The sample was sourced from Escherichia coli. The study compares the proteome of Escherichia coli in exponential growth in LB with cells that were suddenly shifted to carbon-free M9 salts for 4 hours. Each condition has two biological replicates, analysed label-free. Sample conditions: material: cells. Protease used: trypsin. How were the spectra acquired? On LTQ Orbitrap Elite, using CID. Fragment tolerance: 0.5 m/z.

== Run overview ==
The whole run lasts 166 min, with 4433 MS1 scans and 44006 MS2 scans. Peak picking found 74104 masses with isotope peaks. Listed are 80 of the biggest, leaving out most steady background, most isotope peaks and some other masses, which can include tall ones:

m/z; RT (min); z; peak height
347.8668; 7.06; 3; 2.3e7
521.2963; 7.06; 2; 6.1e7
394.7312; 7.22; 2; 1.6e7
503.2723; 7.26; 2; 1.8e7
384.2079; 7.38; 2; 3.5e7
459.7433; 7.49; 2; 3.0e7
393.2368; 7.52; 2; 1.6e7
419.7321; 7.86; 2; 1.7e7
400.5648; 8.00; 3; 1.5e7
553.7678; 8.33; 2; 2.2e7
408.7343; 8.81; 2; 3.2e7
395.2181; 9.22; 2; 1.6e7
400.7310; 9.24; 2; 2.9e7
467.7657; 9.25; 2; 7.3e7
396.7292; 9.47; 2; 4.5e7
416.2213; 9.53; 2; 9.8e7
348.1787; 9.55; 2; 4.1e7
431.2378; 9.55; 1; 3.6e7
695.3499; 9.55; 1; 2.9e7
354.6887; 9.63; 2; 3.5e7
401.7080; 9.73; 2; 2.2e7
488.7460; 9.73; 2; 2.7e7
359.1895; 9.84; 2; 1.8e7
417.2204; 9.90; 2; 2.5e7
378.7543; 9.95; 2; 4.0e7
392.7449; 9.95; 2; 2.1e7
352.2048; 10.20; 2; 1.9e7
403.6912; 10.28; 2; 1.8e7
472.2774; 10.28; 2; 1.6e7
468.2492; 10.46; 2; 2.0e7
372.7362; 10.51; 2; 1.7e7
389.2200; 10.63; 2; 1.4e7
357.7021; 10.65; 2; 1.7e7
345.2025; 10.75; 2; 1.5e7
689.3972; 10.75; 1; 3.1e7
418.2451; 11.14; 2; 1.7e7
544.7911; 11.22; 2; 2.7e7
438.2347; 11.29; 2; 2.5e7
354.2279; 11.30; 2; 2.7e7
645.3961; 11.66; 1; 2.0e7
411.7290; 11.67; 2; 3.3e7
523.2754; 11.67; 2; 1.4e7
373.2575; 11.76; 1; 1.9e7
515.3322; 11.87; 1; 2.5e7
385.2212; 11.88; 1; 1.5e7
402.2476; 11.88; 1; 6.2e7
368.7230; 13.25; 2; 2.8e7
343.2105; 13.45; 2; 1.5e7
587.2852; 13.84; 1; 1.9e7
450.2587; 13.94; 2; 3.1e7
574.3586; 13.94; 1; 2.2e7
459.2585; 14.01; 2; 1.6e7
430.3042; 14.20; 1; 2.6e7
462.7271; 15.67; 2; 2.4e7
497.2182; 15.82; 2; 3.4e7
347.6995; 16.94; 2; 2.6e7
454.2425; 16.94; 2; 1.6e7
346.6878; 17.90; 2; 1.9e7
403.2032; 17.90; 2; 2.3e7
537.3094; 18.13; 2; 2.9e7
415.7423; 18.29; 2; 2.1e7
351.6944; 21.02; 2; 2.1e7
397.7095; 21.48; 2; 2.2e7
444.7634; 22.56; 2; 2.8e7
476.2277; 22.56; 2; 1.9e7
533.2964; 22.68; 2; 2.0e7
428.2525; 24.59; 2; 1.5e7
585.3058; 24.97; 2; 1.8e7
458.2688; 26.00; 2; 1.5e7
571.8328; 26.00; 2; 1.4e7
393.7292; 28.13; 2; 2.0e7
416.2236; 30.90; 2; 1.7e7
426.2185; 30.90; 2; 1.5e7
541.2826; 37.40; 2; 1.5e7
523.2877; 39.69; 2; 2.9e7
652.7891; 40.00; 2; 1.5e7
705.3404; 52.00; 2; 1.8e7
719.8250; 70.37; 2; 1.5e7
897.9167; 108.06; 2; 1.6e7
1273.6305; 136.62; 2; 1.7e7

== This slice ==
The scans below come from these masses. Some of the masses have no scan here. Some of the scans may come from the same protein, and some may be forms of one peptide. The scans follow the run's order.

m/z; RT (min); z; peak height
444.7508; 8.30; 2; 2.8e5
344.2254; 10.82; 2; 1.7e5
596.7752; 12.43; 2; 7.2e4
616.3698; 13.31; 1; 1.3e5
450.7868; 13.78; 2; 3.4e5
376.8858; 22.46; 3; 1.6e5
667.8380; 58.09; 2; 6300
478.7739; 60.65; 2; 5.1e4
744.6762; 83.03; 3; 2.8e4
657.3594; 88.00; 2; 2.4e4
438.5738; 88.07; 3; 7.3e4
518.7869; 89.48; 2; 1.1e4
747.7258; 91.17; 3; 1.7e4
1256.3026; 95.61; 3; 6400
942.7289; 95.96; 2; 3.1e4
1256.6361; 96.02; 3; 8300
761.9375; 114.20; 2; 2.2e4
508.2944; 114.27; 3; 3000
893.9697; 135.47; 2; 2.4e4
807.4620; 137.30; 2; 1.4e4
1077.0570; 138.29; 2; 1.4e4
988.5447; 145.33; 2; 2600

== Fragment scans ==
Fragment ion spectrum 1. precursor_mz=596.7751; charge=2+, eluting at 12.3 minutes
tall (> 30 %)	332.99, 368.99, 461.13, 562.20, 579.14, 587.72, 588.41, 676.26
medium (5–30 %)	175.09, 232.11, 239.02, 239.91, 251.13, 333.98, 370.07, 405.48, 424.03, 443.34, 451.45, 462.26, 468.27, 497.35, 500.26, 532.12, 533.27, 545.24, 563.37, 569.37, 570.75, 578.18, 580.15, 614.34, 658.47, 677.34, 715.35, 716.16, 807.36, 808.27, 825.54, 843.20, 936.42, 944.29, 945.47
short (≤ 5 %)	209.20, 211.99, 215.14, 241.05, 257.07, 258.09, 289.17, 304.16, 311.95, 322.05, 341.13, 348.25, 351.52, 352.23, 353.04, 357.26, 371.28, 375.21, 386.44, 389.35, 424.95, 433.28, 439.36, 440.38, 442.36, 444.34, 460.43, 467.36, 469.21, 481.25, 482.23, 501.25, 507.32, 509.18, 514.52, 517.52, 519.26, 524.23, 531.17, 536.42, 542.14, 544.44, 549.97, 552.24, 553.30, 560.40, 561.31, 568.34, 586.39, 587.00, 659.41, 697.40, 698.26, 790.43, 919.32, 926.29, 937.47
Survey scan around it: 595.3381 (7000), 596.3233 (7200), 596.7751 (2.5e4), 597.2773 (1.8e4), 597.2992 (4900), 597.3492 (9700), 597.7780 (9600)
Fragment matches:
175.09 y_1
232.11 y_2
239.02 b_2-H2O
239.91 b_2-NH3
257.07 b_2
332.99 y_3
368.99 b_3-NH3
370.07 b_3-NH3 isotope
461.13 y_4
462.26 y_4 isotope
500.26 b_4-NH3
501.25 b_4-NH3 isotope
545.24 y_5-NH3
562.20 y_5
563.37 y_5 isotope
587.72 parent-H2O^2
676.26 y_6
677.34 y_6 isotope
807.36 y_7
808.27 y_7 isotope
919.32 y_8-NH3
936.42 y_8
937.47 y_8 isotope
944.29 b_8-NH3
Proposed sequence: QQEMNTQTGR
Match probability: 0.99

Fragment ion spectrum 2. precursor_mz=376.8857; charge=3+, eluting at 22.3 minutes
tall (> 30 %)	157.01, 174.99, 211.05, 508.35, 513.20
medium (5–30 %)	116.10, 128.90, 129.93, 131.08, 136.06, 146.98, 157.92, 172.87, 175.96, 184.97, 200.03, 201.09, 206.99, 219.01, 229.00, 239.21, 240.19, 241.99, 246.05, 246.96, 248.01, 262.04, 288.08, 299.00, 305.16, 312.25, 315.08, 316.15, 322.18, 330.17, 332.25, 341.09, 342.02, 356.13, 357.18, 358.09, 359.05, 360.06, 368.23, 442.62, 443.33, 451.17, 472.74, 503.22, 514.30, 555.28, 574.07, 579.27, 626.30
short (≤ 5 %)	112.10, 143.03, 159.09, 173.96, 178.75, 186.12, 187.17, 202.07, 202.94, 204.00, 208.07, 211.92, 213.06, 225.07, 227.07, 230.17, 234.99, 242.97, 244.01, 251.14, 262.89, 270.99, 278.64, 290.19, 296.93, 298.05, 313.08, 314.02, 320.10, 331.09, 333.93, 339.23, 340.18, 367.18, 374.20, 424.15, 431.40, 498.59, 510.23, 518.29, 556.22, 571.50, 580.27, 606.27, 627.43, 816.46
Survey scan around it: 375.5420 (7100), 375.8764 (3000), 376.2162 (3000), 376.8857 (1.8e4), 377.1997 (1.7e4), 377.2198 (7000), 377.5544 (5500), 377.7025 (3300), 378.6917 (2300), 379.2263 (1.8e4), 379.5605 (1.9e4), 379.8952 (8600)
Fragment matches:
174.99 y_1
184.97 b_2
246.05 y_2
357.18 y_3-NH3
374.20 y_3
442.62 b_8^2
472.74 y_8^2
503.22 y_4
508.35 y_9^2
555.28 b_5
626.30 b_6
627.43 b_6 isotope
816.46 y_7
Proposed sequence: IAKLEAEQAR
Match probability: 0.99

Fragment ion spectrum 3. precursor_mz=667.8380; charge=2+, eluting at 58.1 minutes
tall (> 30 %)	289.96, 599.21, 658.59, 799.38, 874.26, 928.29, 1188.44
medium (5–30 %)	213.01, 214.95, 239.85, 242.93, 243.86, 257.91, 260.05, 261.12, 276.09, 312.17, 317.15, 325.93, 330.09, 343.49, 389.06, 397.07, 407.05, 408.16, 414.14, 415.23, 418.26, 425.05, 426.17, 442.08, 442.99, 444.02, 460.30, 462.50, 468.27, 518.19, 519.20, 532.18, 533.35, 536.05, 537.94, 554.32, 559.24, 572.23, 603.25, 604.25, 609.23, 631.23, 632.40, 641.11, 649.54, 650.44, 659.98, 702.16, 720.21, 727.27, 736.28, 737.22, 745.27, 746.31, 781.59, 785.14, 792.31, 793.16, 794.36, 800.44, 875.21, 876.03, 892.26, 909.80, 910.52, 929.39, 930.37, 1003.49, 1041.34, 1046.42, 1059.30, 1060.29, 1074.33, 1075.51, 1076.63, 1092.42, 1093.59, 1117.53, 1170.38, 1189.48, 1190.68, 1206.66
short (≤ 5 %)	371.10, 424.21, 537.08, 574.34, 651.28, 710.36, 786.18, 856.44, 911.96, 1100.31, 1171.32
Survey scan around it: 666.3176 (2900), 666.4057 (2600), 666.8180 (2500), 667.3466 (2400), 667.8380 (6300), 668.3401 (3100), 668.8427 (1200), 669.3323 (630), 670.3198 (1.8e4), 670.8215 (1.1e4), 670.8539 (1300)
Fragment matches:
214.95 a_2
242.93 b_2
276.09 y_2
312.17 b_3-H2O
330.09 b_3
389.06 y_3-H2O
407.05 y_3
415.23 a_4
425.05 b_4-H2O
442.99 b_4
444.02 b_4 isotope
518.19 y_4-H2O
536.05 y_4
537.08 y_4 isotope
599.21 b_5
603.25 y_10^2
658.59 parent-H2O^2
736.28 y_6
799.38 b_7
800.44 b_7 isotope
892.26 y_7
928.29 b_8
929.39 b_8 isotope
1041.34 b_9-H2O
1059.30 b_9
1060.29 b_9 isotope
1074.33 y_9-H2O
1075.51 y_9-H2O isotope
1092.42 y_9
1093.59 y_9 isotope
1170.38 b_10-H2O
1188.44 b_10
1189.48 b_10 isotope
Proposed sequence: EISLRAEEMEK
Match probability: 0.99

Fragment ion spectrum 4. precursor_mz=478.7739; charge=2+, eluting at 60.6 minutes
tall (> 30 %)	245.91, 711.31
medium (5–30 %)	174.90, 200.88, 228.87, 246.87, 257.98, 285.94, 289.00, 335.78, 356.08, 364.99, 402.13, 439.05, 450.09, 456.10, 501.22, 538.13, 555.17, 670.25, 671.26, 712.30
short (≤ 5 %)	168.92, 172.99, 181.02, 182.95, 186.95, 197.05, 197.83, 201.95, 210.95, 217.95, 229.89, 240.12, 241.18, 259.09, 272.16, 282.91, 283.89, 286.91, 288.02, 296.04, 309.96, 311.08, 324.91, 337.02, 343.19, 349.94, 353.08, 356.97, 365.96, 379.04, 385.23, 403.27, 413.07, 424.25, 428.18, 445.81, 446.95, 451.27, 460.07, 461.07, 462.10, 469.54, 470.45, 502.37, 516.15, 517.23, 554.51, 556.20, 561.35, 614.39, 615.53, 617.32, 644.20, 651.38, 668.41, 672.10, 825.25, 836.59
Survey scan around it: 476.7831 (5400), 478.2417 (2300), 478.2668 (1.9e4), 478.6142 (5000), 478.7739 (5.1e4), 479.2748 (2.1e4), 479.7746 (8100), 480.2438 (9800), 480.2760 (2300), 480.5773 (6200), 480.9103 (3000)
Fragment matches:
174.90 y_1
217.95 a_2
228.87 b_2-NH3
245.91 b_2
289.00 y_2
356.08 y_6^2
402.13 y_3
403.27 y_3 isotope
439.05 b_4-NH3
456.10 b_4
501.22 y_4
502.37 y_4 isotope
538.13 b_5-NH3
555.17 b_5
556.20 b_5 isotope
614.39 y_5
711.31 y_6
712.30 y_6 isotope
Proposed sequence: MNPIVINR
Match probability: 0.99

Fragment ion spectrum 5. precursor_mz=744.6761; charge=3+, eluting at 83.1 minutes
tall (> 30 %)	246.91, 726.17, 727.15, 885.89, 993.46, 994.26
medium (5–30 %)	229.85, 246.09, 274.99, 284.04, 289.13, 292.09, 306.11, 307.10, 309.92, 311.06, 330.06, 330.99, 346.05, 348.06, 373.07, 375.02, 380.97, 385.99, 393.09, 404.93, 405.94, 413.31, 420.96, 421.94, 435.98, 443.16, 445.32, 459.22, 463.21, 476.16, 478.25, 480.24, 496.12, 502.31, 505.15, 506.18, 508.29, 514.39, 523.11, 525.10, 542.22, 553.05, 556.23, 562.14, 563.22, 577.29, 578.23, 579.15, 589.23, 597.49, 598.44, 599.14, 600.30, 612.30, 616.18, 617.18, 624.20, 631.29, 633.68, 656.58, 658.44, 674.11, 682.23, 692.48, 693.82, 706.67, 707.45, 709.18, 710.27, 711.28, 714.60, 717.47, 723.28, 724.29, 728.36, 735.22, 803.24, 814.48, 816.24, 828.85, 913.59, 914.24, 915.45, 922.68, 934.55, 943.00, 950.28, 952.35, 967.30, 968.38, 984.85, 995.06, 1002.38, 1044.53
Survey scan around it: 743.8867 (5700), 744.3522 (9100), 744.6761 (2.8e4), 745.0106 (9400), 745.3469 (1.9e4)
Fragment matches:
246.91 b_2
292.09 y_2-H2O
330.06 b_3-H2O
348.06 b_3
380.97 y_3
496.12 y_4
562.14 y_10^2
633.68 y_12^2 or b_11^2
706.67 y_13^2
709.18 y_6-NH3
726.17 y_6
885.89 y_16^2
943.00 y_17^2
967.30 y_9 or b_8
993.46 y_18^2
Proposed sequence: VM(ox)TDNGWFAARPSGTEDAYK
Match probability: 0.99

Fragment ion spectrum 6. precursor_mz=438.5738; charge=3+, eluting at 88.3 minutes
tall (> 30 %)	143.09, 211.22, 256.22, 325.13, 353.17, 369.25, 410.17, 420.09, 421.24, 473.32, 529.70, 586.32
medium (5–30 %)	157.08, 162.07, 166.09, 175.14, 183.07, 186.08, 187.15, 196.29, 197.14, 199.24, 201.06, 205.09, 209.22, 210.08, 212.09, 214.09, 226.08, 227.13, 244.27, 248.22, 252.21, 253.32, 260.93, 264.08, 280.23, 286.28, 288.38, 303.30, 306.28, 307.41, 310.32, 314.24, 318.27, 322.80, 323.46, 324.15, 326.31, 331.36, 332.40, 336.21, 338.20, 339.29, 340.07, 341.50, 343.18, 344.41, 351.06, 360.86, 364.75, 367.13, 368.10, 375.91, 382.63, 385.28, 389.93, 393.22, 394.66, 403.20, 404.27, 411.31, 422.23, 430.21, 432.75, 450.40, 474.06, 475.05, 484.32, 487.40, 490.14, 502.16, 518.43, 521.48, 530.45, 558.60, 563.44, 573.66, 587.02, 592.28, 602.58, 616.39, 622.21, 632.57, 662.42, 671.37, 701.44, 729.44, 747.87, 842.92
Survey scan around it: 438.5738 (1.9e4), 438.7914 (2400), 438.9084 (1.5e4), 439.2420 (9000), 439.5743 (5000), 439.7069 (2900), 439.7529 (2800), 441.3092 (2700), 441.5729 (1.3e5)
Fragment matches:
175.14 y_1
286.28 y_2-NH3
303.30 y_2
353.17 y_6^2
410.17 b_3
411.31 b_3 isotope
521.48 y_4
Proposed sequence: FFDKALAFAQR
Match probability: 0.95

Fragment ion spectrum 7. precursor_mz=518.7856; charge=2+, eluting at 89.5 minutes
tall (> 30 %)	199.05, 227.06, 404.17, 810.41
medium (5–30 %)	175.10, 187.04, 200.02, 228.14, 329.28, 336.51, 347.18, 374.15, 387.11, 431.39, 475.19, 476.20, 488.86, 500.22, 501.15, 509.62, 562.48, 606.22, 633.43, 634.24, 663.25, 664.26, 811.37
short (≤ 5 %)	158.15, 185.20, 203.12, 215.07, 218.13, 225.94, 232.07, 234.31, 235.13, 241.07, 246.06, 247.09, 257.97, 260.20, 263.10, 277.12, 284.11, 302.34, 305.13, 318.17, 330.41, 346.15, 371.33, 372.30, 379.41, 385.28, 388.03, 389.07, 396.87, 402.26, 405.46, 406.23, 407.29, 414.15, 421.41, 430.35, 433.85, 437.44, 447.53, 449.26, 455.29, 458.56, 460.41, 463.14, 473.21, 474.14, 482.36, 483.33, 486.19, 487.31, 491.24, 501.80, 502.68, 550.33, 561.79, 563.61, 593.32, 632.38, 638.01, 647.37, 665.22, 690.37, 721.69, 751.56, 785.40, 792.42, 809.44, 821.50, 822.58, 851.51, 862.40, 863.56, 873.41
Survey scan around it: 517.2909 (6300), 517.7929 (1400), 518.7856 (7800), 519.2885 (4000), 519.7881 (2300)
Fragment matches:
175.10 y_1
199.05 a_2
227.06 b_2
246.06 y_2
329.28 y_3-H2O
347.18 y_3
374.15 b_3
387.11 y_4-NH3
388.03 y_4-NH3 isotope
404.17 y_4
475.19 y_5
476.20 y_5 isotope
562.48 b_5
563.61 b_5 isotope
606.22 y_6
633.43 b_6
634.24 b_6 isotope
663.25 y_7
664.26 y_7 isotope
690.37 b_7
810.41 y_8
811.37 y_8 isotope
862.40 b_9
Proposed sequence: ILFGMAGTAR
Match probability: 0.99

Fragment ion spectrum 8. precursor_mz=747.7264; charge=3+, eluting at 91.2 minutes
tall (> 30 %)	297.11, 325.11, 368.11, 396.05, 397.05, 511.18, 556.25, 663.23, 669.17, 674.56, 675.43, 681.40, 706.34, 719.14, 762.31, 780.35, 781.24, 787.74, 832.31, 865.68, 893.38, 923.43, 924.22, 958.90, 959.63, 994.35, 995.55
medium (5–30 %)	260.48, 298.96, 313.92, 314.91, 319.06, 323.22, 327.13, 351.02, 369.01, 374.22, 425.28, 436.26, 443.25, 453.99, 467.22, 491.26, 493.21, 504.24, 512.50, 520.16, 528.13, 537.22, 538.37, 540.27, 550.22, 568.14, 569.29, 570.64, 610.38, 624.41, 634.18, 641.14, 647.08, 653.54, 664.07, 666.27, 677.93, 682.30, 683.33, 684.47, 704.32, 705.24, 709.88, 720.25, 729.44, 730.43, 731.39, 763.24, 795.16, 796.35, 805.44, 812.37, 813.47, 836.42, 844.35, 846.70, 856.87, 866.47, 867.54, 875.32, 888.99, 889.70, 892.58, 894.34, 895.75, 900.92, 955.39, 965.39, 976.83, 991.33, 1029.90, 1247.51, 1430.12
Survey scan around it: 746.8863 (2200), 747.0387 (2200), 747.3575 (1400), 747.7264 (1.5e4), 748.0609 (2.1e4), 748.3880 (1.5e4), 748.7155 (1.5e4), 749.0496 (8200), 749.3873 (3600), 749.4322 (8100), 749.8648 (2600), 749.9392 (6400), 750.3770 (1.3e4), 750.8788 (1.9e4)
Fragment matches:
325.11 b_4
374.22 y_4
396.05 b_5
493.21 b_6-H2O
511.18 b_6
550.22 b_7-H2O
568.14 b_7
624.41 y_12^2
663.23 b_8-H2O
664.07 b_8-H2O isotope
674.56 y_13^2
681.40 b_8
682.30 b_8 isotope
709.88 y_21^3
731.39 y_14^2
762.31 b_9-H2O
763.24 b_9-H2O isotope
780.35 b_9
781.24 b_9 isotope
812.37 y_8
865.68 y_17^2
875.32 b_10-H2O
893.38 b_10
894.34 b_10 isotope
923.43 y_18^2
958.90 y_19^2
991.33 b_21^2
994.35 b_11
1247.51 y_12
Proposed sequence: GGPLADGIVITPSHNPPEDGGIK
Match probability: 0.99

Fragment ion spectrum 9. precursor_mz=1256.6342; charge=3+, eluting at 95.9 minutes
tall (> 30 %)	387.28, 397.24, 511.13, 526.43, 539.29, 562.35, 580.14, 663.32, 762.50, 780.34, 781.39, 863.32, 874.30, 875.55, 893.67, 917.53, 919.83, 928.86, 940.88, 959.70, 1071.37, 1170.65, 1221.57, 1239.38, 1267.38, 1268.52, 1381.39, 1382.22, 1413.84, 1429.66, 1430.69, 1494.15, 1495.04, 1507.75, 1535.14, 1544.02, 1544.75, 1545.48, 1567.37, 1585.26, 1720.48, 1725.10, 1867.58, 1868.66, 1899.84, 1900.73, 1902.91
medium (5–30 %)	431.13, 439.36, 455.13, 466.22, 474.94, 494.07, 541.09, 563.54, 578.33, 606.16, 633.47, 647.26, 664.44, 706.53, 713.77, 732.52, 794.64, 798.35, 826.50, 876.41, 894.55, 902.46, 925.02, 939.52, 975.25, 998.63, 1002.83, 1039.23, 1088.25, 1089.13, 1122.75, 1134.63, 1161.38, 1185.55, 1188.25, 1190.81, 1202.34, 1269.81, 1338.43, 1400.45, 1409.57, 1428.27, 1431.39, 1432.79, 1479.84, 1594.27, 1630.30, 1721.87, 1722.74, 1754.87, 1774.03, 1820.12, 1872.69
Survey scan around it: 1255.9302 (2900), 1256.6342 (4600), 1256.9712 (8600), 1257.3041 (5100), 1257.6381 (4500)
Fragment matches:
511.13 b_6
562.35 y_5
563.54 y_5 isotope
780.34 b_9
781.39 b_9 isotope
902.46 y_9
1170.65 y_12
1267.38 y_13
1338.43 y_26^2 or b_27-H2O^2
1381.39 y_14
1382.22 y_14 isotope
1429.66 b_15
1430.69 b_15 isotope
1494.15 y_29^2
1544.02 y_30^2
1544.75 y_15
1545.48 b_32^2
1594.27 b_33-H2O^2
1721.87 y_34^2
1899.84 y_19
1900.73 y_19 isotope
Proposed sequence: GGPLADGIVITPSHNPPEDGGIKYNPPNGGPADTNVTK isolated at M+1
Match probability: 0.90

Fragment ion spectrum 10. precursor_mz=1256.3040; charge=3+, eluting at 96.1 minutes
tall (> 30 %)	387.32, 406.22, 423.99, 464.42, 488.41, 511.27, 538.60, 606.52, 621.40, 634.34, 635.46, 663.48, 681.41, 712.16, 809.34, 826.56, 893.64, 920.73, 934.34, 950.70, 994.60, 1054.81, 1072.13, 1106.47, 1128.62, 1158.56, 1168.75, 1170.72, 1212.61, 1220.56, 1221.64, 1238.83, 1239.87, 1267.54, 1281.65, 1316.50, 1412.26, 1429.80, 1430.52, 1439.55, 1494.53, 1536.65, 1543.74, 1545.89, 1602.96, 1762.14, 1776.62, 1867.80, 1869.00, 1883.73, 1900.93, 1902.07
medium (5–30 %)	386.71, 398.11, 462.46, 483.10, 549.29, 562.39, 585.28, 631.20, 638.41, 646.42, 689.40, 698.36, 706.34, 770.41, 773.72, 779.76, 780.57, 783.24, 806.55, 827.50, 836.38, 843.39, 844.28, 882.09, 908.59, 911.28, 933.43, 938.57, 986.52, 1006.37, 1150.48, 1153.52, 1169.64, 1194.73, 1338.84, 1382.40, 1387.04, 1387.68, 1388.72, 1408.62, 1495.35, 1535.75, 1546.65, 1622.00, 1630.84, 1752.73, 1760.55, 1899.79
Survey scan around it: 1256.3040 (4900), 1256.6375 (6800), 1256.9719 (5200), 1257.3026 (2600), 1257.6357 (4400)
Against scan 8, the neutral mass is about 1525.73 Da heavier. The peaks in common include that scan's b_6, b_8 and b_11. Shifted by that mass, divided by the ion's charge: scan 8's y_4 to 1899.79 (y_19 here), y_12^2 to 1387.04 (y_27^2 here), y_14^2 to 1494.53 (y_29^2 here).
Fragment matches:
483.10 a_6
511.27 b_6
562.39 y_5
634.34 y_13^2 or y_19^3
681.41 b_8
893.64 b_10 or y_17^2
934.34 b_19^2
950.70 y_19^2
994.60 b_11
1153.52 y_12-NH3
1170.72 y_12
1267.54 y_13
1338.84 y_26^2 or b_27-H2O^2
1387.04 y_27^2
1429.80 b_15
1494.53 y_29^2
1543.74 y_30^2
1545.89 b_32^2
1752.73 b_18
1760.55 b_36^2
1867.80 b_19
1899.79 y_19
Proposed sequence: GGPLADGIVITPSHNPPEDGGIKYNPPNGGPADTNVTK
Match probability: 0.90

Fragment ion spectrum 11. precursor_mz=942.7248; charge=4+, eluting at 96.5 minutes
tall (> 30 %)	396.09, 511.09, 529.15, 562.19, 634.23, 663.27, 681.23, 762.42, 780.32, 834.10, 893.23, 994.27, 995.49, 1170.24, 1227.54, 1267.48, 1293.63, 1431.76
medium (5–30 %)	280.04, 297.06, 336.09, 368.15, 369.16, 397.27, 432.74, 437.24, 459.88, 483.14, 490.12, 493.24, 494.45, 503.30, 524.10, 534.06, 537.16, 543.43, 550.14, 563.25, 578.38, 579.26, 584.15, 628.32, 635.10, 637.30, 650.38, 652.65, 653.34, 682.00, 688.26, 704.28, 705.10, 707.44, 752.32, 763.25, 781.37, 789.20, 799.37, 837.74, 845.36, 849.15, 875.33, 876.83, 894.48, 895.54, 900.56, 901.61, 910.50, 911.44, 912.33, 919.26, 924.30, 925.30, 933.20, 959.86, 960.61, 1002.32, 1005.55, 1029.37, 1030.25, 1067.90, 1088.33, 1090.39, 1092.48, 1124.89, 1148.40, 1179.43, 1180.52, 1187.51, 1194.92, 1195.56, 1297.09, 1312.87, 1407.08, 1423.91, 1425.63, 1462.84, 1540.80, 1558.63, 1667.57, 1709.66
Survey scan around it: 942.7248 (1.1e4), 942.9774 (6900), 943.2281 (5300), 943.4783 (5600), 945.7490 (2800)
Relative to scan 10, the neutral mass is about 0.98 Da heavier. Recurring here: scan 10's b_6, b_8 and y_5.
Fragment matches:
297.06 a_4
368.15 a_5
396.09 b_5
483.14 a_6
511.09 b_6
550.14 b_7-H2O
562.19 y_5
634.23 y_19^3
663.27 b_8-H2O
681.23 b_8
752.32 a_9
780.32 b_9
781.37 b_9 isotope
834.10 b_25^3
845.36 y_8
875.33 b_10-H2O
876.83 b_18^2
1170.24 y_23^2
1227.54 y_24^2
Proposed sequence: GGPLADGIVITPSHNPPEDGGIKYNPPN(deam)GGPADTNVTK
Match probability: 0.50
Also possible: GGPLADGIVITPSHNPPEDGGIKYN(deam)PPNGGPADTNVTK, 0.15; GGPLADGIVITPSHN(deam)PPEDGGIKYNPPNGGPADTNVTK, 0.10; another sequence or form, 0.25

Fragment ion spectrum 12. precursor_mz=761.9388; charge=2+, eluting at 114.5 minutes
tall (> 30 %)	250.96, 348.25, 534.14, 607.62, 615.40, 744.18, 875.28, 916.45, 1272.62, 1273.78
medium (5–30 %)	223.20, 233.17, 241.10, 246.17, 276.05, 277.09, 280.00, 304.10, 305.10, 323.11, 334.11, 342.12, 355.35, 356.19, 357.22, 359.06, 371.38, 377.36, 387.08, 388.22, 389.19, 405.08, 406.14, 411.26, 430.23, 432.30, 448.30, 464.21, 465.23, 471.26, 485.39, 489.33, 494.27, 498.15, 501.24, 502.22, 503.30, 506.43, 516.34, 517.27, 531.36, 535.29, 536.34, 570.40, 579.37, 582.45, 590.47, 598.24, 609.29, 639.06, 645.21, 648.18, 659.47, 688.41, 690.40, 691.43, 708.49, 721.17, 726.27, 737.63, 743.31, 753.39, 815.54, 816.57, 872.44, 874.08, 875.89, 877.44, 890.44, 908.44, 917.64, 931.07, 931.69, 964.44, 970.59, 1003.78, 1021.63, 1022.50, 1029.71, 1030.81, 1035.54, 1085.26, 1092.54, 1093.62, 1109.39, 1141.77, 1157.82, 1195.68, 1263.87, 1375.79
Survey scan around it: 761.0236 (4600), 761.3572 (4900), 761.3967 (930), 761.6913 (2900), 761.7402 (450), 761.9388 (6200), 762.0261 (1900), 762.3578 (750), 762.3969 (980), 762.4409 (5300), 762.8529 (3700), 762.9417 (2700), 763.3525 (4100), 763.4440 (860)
Fragment matches:
223.20 a_2
233.17 b_2-H2O
250.96 b_2
348.25 b_3-H2O
494.27 b_4
502.22 y_4
579.37 a_5 or y_10^2
615.40 y_5
690.40 b_6-H2O
708.49 b_6
815.54 y_7
890.44 b_8-H2O
908.44 b_8
916.45 y_8
917.64 y_8 isotope
1021.63 b_9
1029.71 y_9
1157.82 y_10
1272.62 y_11
1273.78 y_11 isotope
Proposed sequence: HIDQITTVLNQLK
Match probability: 0.99

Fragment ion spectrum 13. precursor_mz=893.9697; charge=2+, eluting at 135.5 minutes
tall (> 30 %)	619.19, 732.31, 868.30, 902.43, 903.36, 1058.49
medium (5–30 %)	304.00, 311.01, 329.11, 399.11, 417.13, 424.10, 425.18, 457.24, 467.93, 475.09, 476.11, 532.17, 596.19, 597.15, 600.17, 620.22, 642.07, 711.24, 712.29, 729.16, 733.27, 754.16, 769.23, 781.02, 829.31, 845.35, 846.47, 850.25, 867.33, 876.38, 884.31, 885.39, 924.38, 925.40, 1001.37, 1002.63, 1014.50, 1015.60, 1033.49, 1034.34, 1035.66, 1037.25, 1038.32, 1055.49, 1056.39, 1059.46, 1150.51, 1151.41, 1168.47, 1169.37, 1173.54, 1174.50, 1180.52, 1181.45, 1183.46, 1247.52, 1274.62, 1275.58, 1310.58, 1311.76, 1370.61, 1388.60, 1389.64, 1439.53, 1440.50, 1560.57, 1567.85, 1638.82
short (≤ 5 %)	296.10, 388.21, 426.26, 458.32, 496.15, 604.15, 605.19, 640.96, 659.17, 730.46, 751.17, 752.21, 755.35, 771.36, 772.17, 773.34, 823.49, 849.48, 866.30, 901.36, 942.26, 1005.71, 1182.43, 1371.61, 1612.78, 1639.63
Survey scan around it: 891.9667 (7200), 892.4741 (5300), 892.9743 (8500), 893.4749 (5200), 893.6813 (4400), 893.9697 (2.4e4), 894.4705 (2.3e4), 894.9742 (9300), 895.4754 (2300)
Fragment matches:
304.00 y_2
417.13 y_3
496.15 b_5-NH3
532.17 y_4
596.19 b_6-H2O
597.15 b_6-NH3
619.19 y_5
620.22 y_5 isotope
711.24 b_7-H2O
729.16 b_7
732.31 y_6
733.27 y_6 isotope
769.23 b_8-NH3
845.35 y_7
846.47 y_7 isotope
867.33 b_9-H2O
868.30 b_9-NH3
884.31 y_8-H2O
902.43 y_8
903.36 y_8 isotope
924.38 b_10-H2O
942.26 b_10
1001.37 y_9
1055.49 b_11
1056.39 b_11 isotope
1058.49 y_10
1059.46 y_10 isotope
1150.51 b_12-H2O
1168.47 b_12
1169.37 b_12 isotope
1173.54 y_11
1174.50 y_11 isotope
1274.62 y_12
1275.58 y_12 isotope
1388.60 y_13
1389.64 y_13 isotope
1560.57 y_15
1612.78 b_16
Proposed sequence: LLGDNTDGVGLLSDLER
Match probability: 0.99

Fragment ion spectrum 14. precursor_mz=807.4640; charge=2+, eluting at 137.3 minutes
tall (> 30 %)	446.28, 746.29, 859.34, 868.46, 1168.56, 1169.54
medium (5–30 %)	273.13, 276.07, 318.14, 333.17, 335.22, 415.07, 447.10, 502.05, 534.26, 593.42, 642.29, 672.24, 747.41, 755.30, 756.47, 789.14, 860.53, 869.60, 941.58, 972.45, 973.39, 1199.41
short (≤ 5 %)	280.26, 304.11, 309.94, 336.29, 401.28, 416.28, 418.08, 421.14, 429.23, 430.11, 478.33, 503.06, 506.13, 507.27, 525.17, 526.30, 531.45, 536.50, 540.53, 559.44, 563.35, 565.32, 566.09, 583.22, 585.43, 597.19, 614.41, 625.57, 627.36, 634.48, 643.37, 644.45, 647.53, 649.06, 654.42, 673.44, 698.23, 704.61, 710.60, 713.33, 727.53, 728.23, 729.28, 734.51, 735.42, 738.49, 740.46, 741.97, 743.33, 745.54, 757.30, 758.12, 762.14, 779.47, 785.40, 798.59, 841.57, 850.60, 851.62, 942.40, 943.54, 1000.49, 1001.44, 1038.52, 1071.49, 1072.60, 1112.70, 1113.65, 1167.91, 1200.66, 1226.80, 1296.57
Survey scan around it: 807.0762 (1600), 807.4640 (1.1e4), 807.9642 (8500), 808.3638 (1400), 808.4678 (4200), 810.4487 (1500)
Fragment matches:
318.14 y_3 or b_3
415.07 y_4
418.08 a_4
446.28 b_4
447.10 b_4 isotope
525.17 b_5-H2O
642.29 b_6
643.37 b_6 isotope
728.23 y_7-H2O
746.29 y_7
747.41 y_7 isotope
755.30 b_7
756.47 b_7 isotope
859.34 y_8
860.53 y_8 isotope
868.46 b_8
869.60 b_8 isotope
972.45 y_9
973.39 y_9 isotope
1071.49 y_10
1112.70 b_10
1113.65 b_10 isotope
1168.56 y_11
1169.54 y_11 isotope
1199.41 b_11
Proposed sequence: LGFQPVLLPFSPNGK
Match probability: 0.99

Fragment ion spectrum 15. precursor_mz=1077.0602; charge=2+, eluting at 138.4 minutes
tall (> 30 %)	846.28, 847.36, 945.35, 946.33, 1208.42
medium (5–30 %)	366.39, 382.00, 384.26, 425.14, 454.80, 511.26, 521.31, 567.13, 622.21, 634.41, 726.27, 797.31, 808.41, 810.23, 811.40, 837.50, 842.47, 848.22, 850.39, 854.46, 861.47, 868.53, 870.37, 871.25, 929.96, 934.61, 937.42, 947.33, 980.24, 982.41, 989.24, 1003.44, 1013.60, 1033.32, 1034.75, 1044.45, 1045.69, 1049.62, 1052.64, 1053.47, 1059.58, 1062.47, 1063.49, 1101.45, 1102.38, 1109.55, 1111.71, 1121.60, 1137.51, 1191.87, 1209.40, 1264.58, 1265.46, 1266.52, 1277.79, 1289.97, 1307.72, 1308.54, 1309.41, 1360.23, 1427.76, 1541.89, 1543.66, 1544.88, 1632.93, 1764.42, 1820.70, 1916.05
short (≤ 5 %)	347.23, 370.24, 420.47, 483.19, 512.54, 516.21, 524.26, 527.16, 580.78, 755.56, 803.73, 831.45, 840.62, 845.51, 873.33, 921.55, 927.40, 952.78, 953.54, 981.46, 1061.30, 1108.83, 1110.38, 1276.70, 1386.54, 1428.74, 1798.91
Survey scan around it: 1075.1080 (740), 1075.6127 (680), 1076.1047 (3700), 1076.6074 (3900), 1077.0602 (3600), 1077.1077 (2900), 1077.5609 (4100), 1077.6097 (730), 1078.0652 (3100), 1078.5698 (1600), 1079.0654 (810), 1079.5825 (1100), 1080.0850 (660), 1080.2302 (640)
Fragment matches:
384.26 a_5
483.19 b_6
521.31 y_5
634.41 y_6
726.27 b_8
846.28 y_8
847.36 y_8 isotope
861.47 a_9
927.40 y_9-H2O
945.35 y_9
946.33 y_9 isotope
1044.45 y_10
1101.45 y_11
1102.38 y_11 isotope
1109.55 b_11
1110.38 b_11 isotope
1208.42 b_12
1209.40 b_12 isotope
1264.58 y_12
1307.72 b_13
1308.54 b_13 isotope
1386.54 b_14-H2O
1427.76 y_13
1428.74 y_13 isotope
1632.93 b_16
1798.91 y_17
Proposed sequence: VALAGAQDYYGVVPDLTCLGK
Match probability: 0.99

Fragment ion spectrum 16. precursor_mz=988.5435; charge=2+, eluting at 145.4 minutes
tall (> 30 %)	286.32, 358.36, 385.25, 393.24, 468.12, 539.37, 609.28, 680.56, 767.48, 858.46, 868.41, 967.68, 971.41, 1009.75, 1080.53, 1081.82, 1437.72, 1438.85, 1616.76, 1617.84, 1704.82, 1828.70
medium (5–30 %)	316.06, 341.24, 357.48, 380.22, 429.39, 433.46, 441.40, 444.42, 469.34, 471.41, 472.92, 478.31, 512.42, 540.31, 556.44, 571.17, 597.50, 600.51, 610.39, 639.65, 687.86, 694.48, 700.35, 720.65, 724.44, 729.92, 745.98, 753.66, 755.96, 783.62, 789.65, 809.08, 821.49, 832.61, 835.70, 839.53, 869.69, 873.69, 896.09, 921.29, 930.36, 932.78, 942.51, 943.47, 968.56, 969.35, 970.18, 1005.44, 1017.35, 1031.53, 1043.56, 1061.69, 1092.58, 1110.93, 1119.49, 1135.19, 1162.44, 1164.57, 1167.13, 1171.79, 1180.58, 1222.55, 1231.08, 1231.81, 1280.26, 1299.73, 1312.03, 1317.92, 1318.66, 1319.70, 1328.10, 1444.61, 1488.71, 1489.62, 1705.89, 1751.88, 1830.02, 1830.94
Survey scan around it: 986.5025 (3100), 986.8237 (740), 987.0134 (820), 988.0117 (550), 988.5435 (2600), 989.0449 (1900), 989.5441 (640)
Fragment matches:
385.25 y_3
468.12 b_5
539.37 b_6
540.31 b_6 isotope
597.50 y_11^2
609.28 y_5
610.39 y_5 isotope
680.56 y_6
767.48 y_7
868.41 y_8
967.68 y_9
968.56 y_9 isotope
1009.75 b_10
1080.53 y_10
1437.72 y_13
1438.85 y_13 isotope
1704.82 b_17
1705.89 b_17 isotope
Proposed sequence: (pyro)-QAIGDAPFLLVTSASHLPR
Match probability: 0.99

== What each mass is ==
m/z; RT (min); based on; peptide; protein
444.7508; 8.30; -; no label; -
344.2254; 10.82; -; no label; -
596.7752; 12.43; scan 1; QQEMNTQTGR; dtd
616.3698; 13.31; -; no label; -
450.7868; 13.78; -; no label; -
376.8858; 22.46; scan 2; IAKLEAEQAR; rdgC
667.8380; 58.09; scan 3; EISLRAEEMEK; rdgC
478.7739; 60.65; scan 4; MNPIVINR; rnc
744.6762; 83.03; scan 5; VM(ox)TDNGWFAARPSGTEDAYK; pgm
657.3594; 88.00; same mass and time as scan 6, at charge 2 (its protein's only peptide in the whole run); FFDKALAFAQR; ydiB (rests on one peptide)
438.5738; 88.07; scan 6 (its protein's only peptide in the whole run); FFDKALAFAQR; ydiB (rests on one peptide)
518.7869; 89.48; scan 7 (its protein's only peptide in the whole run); ILFGMAGTAR; nanQ (rests on one peptide)
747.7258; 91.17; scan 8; GGPLADGIVITPSHNPPEDGGIK; pgm
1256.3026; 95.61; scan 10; GGPLADGIVITPSHNPPEDGGIKYNPPNGGPADTNVTK; pgm
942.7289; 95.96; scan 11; GGPLADGIVITPSHNPPEDGGIKYNPPN(deam)GGPADTNVTK (uncertain); pgm, if the peptide is right
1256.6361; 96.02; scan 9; GGPLADGIVITPSHNPPEDGGIKYNPPNGGPADTNVTK isolated at M+1; pgm
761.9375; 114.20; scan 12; HIDQITTVLNQLK; thyA
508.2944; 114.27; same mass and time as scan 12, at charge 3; HIDQITTVLNQLK; thyA
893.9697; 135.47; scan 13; LLGDNTDGVGLLSDLER; aroE
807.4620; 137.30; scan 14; LGFQPVLLPFSPNGK; ydiJ
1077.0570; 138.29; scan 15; VALAGAQDYYGVVPDLTCLGK; hemL
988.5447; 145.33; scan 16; (pyro)-QAIGDAPFLLVTSASHLPR; elyC

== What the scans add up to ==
- Scans 2 and 3: 2 peptides of Recombination-associated protein RdgC (rdgC, Q8XEA1). These scans cover residues 15-25 and 88-97 of its 303 residues.
- Scans 5, 8, 9 and 10: 3 peptides of Phosphoglucomutase (pgm, P36938). These scans cover residues 134-171 and 497-516 of its 546 residues. Scan 11 may belong here too.